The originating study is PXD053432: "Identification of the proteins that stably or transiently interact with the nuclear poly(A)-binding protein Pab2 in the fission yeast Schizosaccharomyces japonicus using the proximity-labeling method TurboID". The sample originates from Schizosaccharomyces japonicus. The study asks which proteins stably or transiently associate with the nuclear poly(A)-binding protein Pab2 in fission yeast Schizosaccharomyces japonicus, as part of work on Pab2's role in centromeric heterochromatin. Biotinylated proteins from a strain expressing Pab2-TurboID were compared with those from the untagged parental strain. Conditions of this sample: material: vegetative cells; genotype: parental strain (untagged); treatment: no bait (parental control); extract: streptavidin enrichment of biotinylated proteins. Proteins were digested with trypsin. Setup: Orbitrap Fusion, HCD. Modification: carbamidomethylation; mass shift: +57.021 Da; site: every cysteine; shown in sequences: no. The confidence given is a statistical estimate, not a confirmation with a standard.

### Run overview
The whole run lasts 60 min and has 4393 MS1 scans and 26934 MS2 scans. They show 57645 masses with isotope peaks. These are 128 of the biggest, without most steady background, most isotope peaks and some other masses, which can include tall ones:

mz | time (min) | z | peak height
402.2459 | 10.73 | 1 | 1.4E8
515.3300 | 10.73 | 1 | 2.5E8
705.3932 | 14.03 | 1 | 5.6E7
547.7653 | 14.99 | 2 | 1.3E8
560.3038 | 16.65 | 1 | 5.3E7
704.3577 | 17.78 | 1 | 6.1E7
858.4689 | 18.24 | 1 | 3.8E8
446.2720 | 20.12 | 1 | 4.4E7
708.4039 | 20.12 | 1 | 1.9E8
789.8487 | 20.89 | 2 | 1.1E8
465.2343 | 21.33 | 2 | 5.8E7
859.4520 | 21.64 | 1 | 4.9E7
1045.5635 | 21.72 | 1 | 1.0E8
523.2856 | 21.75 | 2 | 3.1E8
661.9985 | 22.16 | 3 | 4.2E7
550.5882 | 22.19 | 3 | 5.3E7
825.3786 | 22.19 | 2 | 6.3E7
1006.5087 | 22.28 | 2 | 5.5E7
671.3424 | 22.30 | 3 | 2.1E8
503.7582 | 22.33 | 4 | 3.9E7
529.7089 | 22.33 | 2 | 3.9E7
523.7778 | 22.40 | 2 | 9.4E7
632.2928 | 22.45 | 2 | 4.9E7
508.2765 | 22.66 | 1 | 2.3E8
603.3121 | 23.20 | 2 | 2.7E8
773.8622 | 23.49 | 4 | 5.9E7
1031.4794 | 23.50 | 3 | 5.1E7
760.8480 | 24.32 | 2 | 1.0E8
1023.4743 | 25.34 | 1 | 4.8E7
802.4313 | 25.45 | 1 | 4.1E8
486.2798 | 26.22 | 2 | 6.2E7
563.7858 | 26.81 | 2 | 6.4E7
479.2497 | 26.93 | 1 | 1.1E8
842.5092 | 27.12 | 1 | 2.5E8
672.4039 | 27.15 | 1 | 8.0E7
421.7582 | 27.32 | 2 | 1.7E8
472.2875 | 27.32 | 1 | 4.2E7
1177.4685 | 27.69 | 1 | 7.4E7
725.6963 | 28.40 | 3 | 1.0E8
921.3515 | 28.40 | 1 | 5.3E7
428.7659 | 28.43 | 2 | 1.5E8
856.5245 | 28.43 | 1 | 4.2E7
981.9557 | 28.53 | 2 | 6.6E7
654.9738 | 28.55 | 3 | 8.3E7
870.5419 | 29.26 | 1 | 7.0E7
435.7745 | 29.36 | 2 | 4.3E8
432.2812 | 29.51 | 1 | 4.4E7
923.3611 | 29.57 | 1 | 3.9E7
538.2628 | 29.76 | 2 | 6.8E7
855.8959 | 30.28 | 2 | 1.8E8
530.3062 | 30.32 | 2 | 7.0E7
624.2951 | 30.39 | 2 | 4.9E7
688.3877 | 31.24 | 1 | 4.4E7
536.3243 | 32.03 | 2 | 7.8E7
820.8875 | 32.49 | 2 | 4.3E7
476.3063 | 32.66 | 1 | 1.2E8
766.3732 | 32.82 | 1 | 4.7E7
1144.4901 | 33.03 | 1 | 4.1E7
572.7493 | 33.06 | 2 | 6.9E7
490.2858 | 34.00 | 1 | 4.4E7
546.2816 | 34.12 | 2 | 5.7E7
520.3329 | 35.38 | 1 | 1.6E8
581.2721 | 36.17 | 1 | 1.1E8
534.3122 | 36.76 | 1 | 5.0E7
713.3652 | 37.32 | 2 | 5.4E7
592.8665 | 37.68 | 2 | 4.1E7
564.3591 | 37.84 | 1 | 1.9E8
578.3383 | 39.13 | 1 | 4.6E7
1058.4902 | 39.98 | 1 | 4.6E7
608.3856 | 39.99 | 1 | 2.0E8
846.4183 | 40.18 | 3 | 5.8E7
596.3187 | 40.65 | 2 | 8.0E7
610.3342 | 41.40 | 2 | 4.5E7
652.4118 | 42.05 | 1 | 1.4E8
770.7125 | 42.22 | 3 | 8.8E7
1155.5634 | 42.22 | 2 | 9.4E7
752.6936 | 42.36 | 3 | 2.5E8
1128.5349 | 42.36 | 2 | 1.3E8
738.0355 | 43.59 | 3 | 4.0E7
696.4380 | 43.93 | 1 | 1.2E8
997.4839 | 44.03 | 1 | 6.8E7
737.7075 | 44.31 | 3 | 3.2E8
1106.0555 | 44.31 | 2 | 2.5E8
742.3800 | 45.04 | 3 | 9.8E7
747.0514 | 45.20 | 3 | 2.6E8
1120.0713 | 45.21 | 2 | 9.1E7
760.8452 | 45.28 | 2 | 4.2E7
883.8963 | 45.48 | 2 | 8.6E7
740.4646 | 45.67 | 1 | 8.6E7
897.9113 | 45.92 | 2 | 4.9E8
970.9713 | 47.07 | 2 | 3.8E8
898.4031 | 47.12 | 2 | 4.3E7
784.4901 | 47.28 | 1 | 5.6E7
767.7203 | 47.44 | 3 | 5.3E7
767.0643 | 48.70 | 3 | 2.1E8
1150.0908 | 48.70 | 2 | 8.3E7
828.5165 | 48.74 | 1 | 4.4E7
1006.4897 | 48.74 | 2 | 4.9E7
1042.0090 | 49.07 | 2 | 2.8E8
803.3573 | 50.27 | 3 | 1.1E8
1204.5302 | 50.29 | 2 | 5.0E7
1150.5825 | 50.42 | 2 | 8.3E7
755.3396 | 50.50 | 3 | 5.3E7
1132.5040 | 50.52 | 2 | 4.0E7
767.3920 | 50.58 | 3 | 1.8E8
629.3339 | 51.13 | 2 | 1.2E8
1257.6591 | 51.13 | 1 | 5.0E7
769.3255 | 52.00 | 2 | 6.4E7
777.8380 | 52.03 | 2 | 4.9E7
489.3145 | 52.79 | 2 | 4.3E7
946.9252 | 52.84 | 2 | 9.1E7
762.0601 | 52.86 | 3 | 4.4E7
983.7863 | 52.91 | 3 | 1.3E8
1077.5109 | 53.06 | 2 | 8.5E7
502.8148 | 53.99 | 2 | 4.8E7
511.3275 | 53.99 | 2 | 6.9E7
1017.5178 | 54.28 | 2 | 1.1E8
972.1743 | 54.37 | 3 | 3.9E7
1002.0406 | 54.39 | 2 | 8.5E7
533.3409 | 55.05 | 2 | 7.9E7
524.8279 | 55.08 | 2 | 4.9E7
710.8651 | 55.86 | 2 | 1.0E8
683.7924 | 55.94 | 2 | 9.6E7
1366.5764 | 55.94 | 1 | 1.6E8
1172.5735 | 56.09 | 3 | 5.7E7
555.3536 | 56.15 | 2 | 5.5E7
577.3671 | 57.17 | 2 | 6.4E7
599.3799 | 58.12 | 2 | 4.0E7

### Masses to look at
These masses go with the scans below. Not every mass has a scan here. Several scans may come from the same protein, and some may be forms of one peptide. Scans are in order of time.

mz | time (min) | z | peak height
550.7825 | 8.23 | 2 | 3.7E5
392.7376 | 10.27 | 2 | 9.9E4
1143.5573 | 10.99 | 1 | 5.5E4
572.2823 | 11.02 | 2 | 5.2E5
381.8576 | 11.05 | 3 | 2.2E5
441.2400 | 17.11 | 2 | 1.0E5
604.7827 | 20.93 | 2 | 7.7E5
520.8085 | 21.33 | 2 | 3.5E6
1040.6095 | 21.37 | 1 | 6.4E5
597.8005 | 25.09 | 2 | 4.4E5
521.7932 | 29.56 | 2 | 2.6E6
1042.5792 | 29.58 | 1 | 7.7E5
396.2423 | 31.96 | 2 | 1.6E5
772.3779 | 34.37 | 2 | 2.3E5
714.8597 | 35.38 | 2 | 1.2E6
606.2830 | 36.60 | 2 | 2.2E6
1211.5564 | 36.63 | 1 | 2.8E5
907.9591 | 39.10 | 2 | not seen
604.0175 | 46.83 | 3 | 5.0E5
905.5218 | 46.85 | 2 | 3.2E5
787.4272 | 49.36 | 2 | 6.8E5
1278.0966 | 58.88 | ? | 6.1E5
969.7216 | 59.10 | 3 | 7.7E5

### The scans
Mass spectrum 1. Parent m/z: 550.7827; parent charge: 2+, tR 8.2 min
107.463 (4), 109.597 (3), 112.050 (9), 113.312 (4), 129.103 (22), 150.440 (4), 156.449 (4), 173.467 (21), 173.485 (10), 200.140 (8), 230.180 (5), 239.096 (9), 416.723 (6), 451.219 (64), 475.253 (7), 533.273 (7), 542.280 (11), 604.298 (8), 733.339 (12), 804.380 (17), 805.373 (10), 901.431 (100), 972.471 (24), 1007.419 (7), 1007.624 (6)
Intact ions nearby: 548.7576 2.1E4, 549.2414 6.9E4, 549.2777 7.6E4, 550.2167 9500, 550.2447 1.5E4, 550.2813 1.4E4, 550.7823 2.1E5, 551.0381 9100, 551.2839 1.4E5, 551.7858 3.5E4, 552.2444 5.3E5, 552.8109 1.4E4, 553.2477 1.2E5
Peaks accounted for:
- 475.253: y5
- 604.298: y6 +E
- 733.339: y7 +E
- 804.380: y8 +A
- 901.431: y9 +P
- 451.219: y9++
- 972.471: y10 +A
- 200.140: b2 +KA
- 129.103: y1-H2O
Sequences that fit:
1) KAPAEEGPSSK [0.99]

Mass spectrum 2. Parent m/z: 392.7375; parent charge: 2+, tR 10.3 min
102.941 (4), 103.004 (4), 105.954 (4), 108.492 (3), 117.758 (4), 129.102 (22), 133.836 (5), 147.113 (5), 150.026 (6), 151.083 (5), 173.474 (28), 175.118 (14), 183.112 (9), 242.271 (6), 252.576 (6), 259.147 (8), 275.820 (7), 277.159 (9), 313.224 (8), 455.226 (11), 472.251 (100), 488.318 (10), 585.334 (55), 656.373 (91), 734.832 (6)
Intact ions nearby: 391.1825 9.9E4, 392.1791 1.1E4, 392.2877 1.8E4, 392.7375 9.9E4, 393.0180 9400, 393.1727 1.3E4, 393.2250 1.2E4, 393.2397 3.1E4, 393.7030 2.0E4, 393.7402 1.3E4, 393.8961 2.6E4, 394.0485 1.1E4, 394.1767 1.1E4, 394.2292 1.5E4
Peaks accounted for:
- 175.118: y1 +R
- 472.251: y4 +PAE
- 585.334: y5 +L
- 656.373: y6 +A
- 313.224: b3 +KAL
- 455.226: y4-NH3
- 183.112: b2-NH3
Sequences that fit:
1) KALPAER [0.85]
2) anything else [0.15]

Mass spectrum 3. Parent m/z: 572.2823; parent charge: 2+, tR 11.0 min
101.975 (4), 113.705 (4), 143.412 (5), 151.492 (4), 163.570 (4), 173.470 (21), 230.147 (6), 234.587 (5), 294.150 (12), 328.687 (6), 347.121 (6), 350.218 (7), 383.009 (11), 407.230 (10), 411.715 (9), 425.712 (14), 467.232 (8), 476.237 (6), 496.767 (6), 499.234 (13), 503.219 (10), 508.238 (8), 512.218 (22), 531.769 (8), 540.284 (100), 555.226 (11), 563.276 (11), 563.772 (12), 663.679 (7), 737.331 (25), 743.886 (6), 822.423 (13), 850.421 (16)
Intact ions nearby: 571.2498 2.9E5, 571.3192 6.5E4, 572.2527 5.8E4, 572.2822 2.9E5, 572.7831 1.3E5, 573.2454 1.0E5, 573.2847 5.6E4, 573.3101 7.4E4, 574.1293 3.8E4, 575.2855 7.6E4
Peaks accounted for:
- 294.150: y2 +M(ox)K
- 407.230: y3 +L
- 347.121: b4
- 503.219: b5 +R
- 737.331: b7 +PH
- 850.421: b8 +L
- 425.712: b8++
- 499.234: b9++ +M(ox)
- 476.237: y8-H2O++
- 822.423: a8
- 540.284: precursor-CH4SO++
- 563.276: precursor-H2O++
- 563.772: precursor-NH3++
Sequences that fit:
1) SSGDRPHLM(ox)K [0.98]

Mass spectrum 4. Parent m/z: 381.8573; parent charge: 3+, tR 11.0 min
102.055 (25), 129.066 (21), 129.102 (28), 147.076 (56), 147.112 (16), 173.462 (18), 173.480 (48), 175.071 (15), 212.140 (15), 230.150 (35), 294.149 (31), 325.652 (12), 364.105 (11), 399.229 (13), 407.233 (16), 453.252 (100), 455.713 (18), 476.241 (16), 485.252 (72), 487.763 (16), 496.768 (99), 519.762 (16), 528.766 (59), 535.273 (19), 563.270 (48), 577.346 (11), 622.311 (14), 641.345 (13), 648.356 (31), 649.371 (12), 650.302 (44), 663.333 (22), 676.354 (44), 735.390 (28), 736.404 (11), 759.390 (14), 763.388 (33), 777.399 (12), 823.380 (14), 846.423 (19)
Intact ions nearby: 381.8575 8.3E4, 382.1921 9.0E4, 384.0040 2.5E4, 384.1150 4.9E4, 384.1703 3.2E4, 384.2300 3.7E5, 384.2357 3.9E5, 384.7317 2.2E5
Peaks accounted for:
- 147.112: y1 +K
- 294.149: y2 +M(ox)
- 407.233: y3 +L
- 641.345: y5 +PH
- 399.229: y6++ +R
- 485.252: y8++ +GD
- 528.766: y9++ +S
- 175.071: b2 +SS
- 129.102: y1-H2O
- 230.150: y2-CH4SO
- 577.346: y5-CH4SO
- 453.252: y8-CH4SO++
- 476.241: y8-H2O++
- 496.768: y9-CH4SO++
- 519.762: y9-H2O++
- 147.076: a2
Sequences that fit:
1) SSGDRPHLM(ox)K [0.99]

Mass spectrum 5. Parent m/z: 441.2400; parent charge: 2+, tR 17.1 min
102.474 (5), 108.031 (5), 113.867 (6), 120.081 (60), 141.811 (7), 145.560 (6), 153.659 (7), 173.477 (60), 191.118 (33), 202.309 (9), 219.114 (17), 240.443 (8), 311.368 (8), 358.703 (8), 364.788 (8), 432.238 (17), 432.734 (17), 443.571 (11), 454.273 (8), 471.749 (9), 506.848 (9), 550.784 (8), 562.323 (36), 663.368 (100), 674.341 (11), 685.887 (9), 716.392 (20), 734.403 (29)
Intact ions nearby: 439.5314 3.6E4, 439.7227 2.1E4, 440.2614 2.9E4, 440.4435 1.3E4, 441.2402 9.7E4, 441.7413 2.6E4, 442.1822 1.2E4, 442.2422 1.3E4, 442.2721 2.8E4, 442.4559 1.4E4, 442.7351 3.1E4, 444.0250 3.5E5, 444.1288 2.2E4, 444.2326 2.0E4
Peaks accounted for:
- 562.323: y6
- 663.368: y7 +T
- 734.403: y8 +A
- 219.114: b2 +FA
- 716.392: y8-H2O
- 358.703: y8-H2O++
- 191.118: a2
- 432.238: precursor-H2O++
- 432.734: precursor-NH3++
- 120.081: Imm-F
Sequences that fit:
1) FATGASVTK [0.65]
2) anything else [0.35]

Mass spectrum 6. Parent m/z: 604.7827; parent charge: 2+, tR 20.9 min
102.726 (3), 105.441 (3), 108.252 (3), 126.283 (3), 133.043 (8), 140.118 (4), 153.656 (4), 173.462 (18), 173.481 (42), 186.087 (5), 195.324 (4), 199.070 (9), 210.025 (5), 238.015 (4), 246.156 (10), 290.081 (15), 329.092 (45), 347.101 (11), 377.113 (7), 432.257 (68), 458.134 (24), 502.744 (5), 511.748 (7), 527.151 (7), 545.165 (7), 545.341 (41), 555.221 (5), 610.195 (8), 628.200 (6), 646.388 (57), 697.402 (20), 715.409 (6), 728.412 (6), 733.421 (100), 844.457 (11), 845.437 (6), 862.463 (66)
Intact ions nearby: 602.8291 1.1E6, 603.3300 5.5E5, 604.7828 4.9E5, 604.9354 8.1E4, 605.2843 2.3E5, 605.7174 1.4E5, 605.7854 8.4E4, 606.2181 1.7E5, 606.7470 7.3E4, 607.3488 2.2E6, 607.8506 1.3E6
Peaks accounted for:
- 246.156: y2 +AR
- 432.257: y4 +SV
- 545.341: y5 +I
- 646.388: y6 +T
- 733.421: y7 +S
- 862.463: y8 +E
- 511.748: y9++ +C
- 347.101: b3 +EGC
- 715.409: y7-H2O
- 844.457: y8-H2O
- 845.437: y8-NH3
- 502.744: y9-H2O++
- 329.092: b3-H2O
- 458.134: b4-H2O
- 545.165: b5-H2O
- 290.081: int CE
- 377.113: int CES
- 133.043: Imm-C(cam)
Sequences that fit:
1) EGCESTISVAR [0.99]

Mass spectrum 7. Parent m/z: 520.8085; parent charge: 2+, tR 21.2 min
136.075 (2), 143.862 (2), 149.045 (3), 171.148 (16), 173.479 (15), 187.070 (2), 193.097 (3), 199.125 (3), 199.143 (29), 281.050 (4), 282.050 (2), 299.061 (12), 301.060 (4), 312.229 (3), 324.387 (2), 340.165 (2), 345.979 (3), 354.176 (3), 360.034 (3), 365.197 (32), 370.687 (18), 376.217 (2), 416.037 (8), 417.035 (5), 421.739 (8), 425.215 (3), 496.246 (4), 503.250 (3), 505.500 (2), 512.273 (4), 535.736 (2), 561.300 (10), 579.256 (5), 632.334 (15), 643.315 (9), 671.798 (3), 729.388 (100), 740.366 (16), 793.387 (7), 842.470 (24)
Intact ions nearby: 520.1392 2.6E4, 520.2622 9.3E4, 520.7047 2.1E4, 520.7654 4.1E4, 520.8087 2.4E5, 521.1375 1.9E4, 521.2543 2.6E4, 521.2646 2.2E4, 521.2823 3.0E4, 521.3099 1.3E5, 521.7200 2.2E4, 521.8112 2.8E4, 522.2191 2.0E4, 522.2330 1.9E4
Peaks accounted for:
- 376.217: y4
- 561.300: y6 +GQ
- 632.334: y7 +A
- 729.388: y8 +P
- 365.197: y8++
- 842.470: y9 +L
- 421.739: y9++
- 199.143: b2 +VV
- 312.229: b3 +L
- 171.148: a2
- 354.176: int PAGQ
- 425.215: int PAGQA
- 496.246: int PAGQAA
Sequences that fit:
1) VVLPAGQAASK [0.99]

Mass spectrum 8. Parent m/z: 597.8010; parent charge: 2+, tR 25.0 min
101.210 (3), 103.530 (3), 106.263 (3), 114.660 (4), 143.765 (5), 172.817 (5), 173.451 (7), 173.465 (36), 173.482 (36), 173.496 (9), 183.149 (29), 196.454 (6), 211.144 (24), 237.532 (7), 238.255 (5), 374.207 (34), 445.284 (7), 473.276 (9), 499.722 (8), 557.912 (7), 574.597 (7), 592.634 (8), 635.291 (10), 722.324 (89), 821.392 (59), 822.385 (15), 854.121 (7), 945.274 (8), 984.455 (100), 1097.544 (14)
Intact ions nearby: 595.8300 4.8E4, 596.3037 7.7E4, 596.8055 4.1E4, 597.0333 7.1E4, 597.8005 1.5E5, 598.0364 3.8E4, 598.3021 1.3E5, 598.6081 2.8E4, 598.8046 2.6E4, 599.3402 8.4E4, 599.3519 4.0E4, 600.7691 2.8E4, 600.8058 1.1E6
Peaks accounted for:
- 635.291: y5
- 722.324: y6 +S
- 821.392: y7 +V
- 984.455: y8 +Y
- 1097.544: y9 +L
- 211.144: b2 +PL
- 374.207: b3 +Y
- 473.276: b4 +V
- 183.149: a2
Sequences that fit:
1) PLYVSTACQR [0.99]

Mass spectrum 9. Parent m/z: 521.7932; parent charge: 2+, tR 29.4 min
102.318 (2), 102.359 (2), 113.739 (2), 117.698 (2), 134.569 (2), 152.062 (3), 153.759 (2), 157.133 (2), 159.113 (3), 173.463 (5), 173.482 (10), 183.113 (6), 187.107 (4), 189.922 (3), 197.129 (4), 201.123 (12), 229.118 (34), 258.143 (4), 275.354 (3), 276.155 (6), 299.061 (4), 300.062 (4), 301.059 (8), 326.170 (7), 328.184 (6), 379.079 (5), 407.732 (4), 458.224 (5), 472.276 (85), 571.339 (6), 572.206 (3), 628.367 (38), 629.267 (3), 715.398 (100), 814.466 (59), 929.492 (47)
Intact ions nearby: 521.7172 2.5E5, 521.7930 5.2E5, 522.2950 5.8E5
Peaks accounted for:
- 276.155: y2 +EK
- 472.276: y4 +PV
- 571.339: y5 +V
- 628.367: y6 +G
- 715.398: y7 +S
- 814.466: y8 +V
- 407.732: y8++
- 929.492: y9 +D
- 229.118: b2 +ID
- 328.184: b3 +V
- 258.143: y2-H2O
- 201.123: a2
- 159.113: int VS-CO
- 187.107: int VS
- 197.129: int VP
- 326.170: int PVE
Sequences that fit:
1) IDVSGVPVEK [0.99]

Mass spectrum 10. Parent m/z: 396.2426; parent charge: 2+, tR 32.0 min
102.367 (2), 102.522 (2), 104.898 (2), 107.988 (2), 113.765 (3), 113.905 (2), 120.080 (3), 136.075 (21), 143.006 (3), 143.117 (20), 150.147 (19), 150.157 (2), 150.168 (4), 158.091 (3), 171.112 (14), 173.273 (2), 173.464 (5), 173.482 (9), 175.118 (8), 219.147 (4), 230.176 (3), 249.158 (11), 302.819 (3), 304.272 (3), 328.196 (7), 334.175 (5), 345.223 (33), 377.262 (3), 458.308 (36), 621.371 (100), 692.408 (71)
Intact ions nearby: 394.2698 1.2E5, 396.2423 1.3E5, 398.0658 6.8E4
Peaks accounted for:
- 175.118: y1 +R
- 345.223: y3 +GL
- 458.308: y4 +I
- 621.371: y5 +Y
- 692.408: y6 +A
- 171.112: b2 +VA
- 334.175: b3 +Y
- 158.091: y1-NH3
- 328.196: y3-NH3
- 143.117: a2
- 136.075: Imm-Y
Sequences that fit:
1) VAYIGLR [0.99]

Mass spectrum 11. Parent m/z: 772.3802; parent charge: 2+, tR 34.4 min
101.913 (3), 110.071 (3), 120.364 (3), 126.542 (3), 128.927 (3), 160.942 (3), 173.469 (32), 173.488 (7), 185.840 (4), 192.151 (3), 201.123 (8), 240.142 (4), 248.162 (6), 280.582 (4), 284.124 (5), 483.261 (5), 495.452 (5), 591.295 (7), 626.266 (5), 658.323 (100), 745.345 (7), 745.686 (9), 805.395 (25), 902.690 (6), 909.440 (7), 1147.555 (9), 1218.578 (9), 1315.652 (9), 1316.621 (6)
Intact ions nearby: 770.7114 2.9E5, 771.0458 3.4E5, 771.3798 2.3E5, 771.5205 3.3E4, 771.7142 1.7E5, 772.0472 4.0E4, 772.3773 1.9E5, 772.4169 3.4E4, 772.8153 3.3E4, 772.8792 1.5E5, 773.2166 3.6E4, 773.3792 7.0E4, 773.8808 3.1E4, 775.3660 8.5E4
Peaks accounted for:
- 248.162: y2 +TK
- 591.295: y5 +VED
- 805.395: y7 +DV
- 1147.555: y10 +DNI
- 1218.578: y11 +A
- 1315.652: y12 +P
- 658.323: y12++
- 626.266: b6
- 201.123: a2
- 284.124: int PAD
Sequences that fit:
1) EVPADNIDVVEDTK [0.99]

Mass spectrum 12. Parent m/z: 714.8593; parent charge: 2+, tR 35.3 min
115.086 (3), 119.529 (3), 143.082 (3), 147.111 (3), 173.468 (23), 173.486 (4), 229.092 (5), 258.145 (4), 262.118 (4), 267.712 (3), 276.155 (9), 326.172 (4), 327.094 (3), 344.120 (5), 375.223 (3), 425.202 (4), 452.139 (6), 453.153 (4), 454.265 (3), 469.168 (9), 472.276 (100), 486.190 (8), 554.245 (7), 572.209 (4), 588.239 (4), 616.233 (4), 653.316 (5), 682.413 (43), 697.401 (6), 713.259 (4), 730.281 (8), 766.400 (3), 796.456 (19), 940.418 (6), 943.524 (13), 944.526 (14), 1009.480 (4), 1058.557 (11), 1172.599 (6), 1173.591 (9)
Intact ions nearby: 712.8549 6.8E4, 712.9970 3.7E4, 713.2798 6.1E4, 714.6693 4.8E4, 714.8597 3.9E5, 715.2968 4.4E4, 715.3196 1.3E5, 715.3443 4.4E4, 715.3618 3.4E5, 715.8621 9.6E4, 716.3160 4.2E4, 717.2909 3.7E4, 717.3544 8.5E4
Peaks accounted for:
- 147.111: y1 +K
- 276.155: y2 +E
- 375.223: y3 +V
- 472.276: y4 +P
- 682.413: y6 +PI
- 796.456: y7 +N
- 943.524: y8 +F
- 1058.557: y9 +D
- 1172.599: y10 +N
- 143.082: b2 +AA
- 486.190: b5 +NND
- 258.145: y2-H2O
- 454.265: y4-H2O
- 469.168: b5-NH3
- 616.233: b6-NH3
- 730.281: b7-NH3
- 940.418: b9-NH3
- 115.086: a2
- 229.092: int NN
- 262.118: int FN
- 326.172: int PVE
- 344.120: int NND
- 944.526: y8 13C
Sequences that fit:
1) AANNDFNPIPVEK [0.99]

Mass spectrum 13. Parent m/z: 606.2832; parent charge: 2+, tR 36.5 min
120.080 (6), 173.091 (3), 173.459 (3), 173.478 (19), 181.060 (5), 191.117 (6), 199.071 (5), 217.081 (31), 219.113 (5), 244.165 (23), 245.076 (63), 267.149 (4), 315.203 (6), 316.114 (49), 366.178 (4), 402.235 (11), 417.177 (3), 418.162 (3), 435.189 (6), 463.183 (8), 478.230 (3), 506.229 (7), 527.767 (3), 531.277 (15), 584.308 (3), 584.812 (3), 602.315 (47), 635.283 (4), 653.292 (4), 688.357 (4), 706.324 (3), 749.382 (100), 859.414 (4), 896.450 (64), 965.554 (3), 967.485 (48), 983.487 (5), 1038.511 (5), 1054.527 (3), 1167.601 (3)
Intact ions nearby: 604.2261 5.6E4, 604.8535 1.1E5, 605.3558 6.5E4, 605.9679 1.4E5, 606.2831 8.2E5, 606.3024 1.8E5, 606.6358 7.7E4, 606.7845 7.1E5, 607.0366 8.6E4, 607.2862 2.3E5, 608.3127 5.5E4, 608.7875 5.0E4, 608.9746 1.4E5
Peaks accounted for:
- 244.165: y2 +PK
- 315.203: y3 +A
- 402.235: y4 +S
- 531.277: y5 +E
- 602.315: y6 +A
- 749.382: y7 +F
- 896.450: y8 +F
- 967.485: y9 +A
- 245.076: b2 +DE
- 316.114: b3 +A
- 463.183: b4 +F
- 584.308: y6-H2O
- 217.081: a2
- 435.189: a4
- 191.117: int AF-CO
- 219.113: int AF
- 366.178: int AFF
- 120.080: Imm-F
Sequences that fit:
1) DEAFFAESAPK [0.99]

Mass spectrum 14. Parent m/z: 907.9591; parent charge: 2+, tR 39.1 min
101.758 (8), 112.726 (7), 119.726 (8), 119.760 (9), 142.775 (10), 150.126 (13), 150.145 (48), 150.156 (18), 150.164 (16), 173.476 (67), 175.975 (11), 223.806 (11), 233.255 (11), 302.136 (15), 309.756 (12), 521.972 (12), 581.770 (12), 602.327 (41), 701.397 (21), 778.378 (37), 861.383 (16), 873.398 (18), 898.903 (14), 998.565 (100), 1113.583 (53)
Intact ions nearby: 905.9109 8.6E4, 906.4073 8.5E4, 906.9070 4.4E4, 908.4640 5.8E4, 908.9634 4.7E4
Peaks accounted for:
- 602.327: y6
- 701.397: y7 +V
- 998.565: y10 +PSI
- 1113.583: y11 +D
- 302.136: b3 +SVD
Sequences that fit:
1) SVDVDSVDPSIVPATGTR [0.90]

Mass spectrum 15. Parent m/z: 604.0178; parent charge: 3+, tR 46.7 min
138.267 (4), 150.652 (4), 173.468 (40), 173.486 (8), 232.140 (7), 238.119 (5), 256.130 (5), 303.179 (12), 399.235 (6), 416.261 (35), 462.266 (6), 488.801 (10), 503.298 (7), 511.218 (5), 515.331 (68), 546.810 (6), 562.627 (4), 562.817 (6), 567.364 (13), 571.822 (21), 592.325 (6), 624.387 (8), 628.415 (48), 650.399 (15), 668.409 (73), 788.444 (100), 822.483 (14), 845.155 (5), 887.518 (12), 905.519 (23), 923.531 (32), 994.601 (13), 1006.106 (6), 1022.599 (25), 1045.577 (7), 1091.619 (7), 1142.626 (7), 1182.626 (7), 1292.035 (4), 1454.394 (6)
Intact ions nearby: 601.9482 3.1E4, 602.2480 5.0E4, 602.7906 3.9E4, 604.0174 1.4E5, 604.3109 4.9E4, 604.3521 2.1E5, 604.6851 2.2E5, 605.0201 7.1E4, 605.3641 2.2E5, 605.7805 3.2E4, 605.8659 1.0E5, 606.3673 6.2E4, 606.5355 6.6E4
Peaks accounted for:
- 232.140: y2 +GR
- 303.179: y3 +A
- 416.261: y4 +L
- 515.331: y5 +V
- 628.415: y6 +I
- 788.444: y7 +C
- 887.518: y8 +V
- 1045.577: y10 +GT
- 1142.626: y11 +P
- 571.822: y11++
- 567.364: b5
- 668.409: b6 +T
- 822.483: b8 +PG
- 923.531: b9 +T
- 462.266: b9++
- 1022.599: b10 +V
- 1182.626: b11 +C
- 399.235: y4-NH3
- 562.817: y11-H2O++
- 650.399: b6-H2O
- 905.519: b9-H2O
- 994.601: a10
- 238.119: int TPG-H2O
- 256.130: int TPG
Sequences that fit:
1) LRPSLTPGTVCIVLAGR [0.99]

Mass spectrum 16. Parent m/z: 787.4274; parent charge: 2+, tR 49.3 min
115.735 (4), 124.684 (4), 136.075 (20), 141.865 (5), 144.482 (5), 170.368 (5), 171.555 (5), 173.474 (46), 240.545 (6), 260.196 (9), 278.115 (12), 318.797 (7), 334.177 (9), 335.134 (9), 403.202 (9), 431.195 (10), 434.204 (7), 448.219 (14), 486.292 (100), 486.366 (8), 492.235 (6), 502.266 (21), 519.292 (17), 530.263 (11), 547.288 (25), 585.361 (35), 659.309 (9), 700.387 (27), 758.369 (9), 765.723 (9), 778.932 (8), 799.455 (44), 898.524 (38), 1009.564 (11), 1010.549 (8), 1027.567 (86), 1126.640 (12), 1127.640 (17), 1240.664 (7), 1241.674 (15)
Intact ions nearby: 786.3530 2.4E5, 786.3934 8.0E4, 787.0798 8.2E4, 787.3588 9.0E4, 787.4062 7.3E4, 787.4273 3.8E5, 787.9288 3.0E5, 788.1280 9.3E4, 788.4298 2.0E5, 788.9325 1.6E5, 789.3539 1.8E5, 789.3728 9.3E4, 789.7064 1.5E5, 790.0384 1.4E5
Peaks accounted for:
- 260.196: y2 +LK
- 486.292: y4 +PE
- 585.361: y5 +V
- 700.387: y6 +D
- 799.455: y7 +V
- 898.524: y8 +V
- 1027.567: y9 +E
- 1126.640: y10 +V
- 334.177: b3 +LGY
- 448.219: b4 +N
- 547.288: b5 +V
- 1009.564: y9-H2O
- 1010.549: y9-NH3
- 431.195: b4-NH3
- 530.263: b5-NH3
- 659.309: b6-NH3
- 758.369: b7-NH3
- 519.292: a5
- 278.115: int YN
- 335.134: int GYN
- 434.204: int GYNV
- 136.075: Imm-Y
- 1127.640: y10 13C
Sequences that fit:
1) LGYNVEVVDVPELK [0.99]

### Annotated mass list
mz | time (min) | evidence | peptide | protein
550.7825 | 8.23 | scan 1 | KAPAEEGPSSK | Arginase (B6K445)
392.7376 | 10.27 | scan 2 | KALPAER | rpl6
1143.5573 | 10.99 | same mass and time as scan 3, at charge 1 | SSGDRPHLM(ox)K | rpl6
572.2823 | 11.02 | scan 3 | SSGDRPHLM(ox)K | rpl6
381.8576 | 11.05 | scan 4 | SSGDRPHLM(ox)K | rpl6
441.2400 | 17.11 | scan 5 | FATGASVTK (uncertain) | tma22, if the peptide is right
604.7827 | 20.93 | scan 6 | EGCESTISVAR | Arginase (B6K445)
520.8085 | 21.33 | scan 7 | VVLPAGQAASK | rpl6
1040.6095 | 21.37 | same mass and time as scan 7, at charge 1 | VVLPAGQAASK | rpl6
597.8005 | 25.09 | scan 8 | PLYVSTACQR | Arginase (B6K445)
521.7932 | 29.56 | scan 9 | IDVSGVPVEK | rpl6
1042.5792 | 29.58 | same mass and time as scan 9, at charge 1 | IDVSGVPVEK | rpl6
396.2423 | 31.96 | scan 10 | VAYIGLR | Arginase (B6K445)
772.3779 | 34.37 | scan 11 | EVPADNIDVVEDTK | tma22
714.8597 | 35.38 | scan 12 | AANNDFNPIPVEK | dnt1
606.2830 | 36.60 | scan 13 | DEAFFAESAPK | rpl6
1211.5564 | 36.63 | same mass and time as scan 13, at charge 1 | DEAFFAESAPK | rpl6
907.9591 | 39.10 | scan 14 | SVDVDSVDPSIVPATGTR | Arginase (B6K445)
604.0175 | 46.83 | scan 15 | LRPSLTPGTVCIVLAGR | rpl6
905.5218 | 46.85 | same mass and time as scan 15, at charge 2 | LRPSLTPGTVCIVLAGR | rpl6
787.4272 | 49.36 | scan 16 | LGYNVEVVDVPELK | Arginase (B6K445)
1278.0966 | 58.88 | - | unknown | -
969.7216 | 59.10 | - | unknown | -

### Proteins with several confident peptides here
- Scans 1, 6, 8, 10, 14 and 16: 6 peptides of Arginase (SJAG_03398, B6K445). These scans cover residues 52-76, 81-90, 182-188, 238-255 and 294-304 of its 316 residues.
- Scans 2, 3, 4, 7, 9, 13 and 15: 6 peptides of 60S ribosomal protein L6 (rpl6, B6K4V2). These scans cover residues 16-26, 48-64, 109-118, 136-153 and 185-194 of its 195 residues.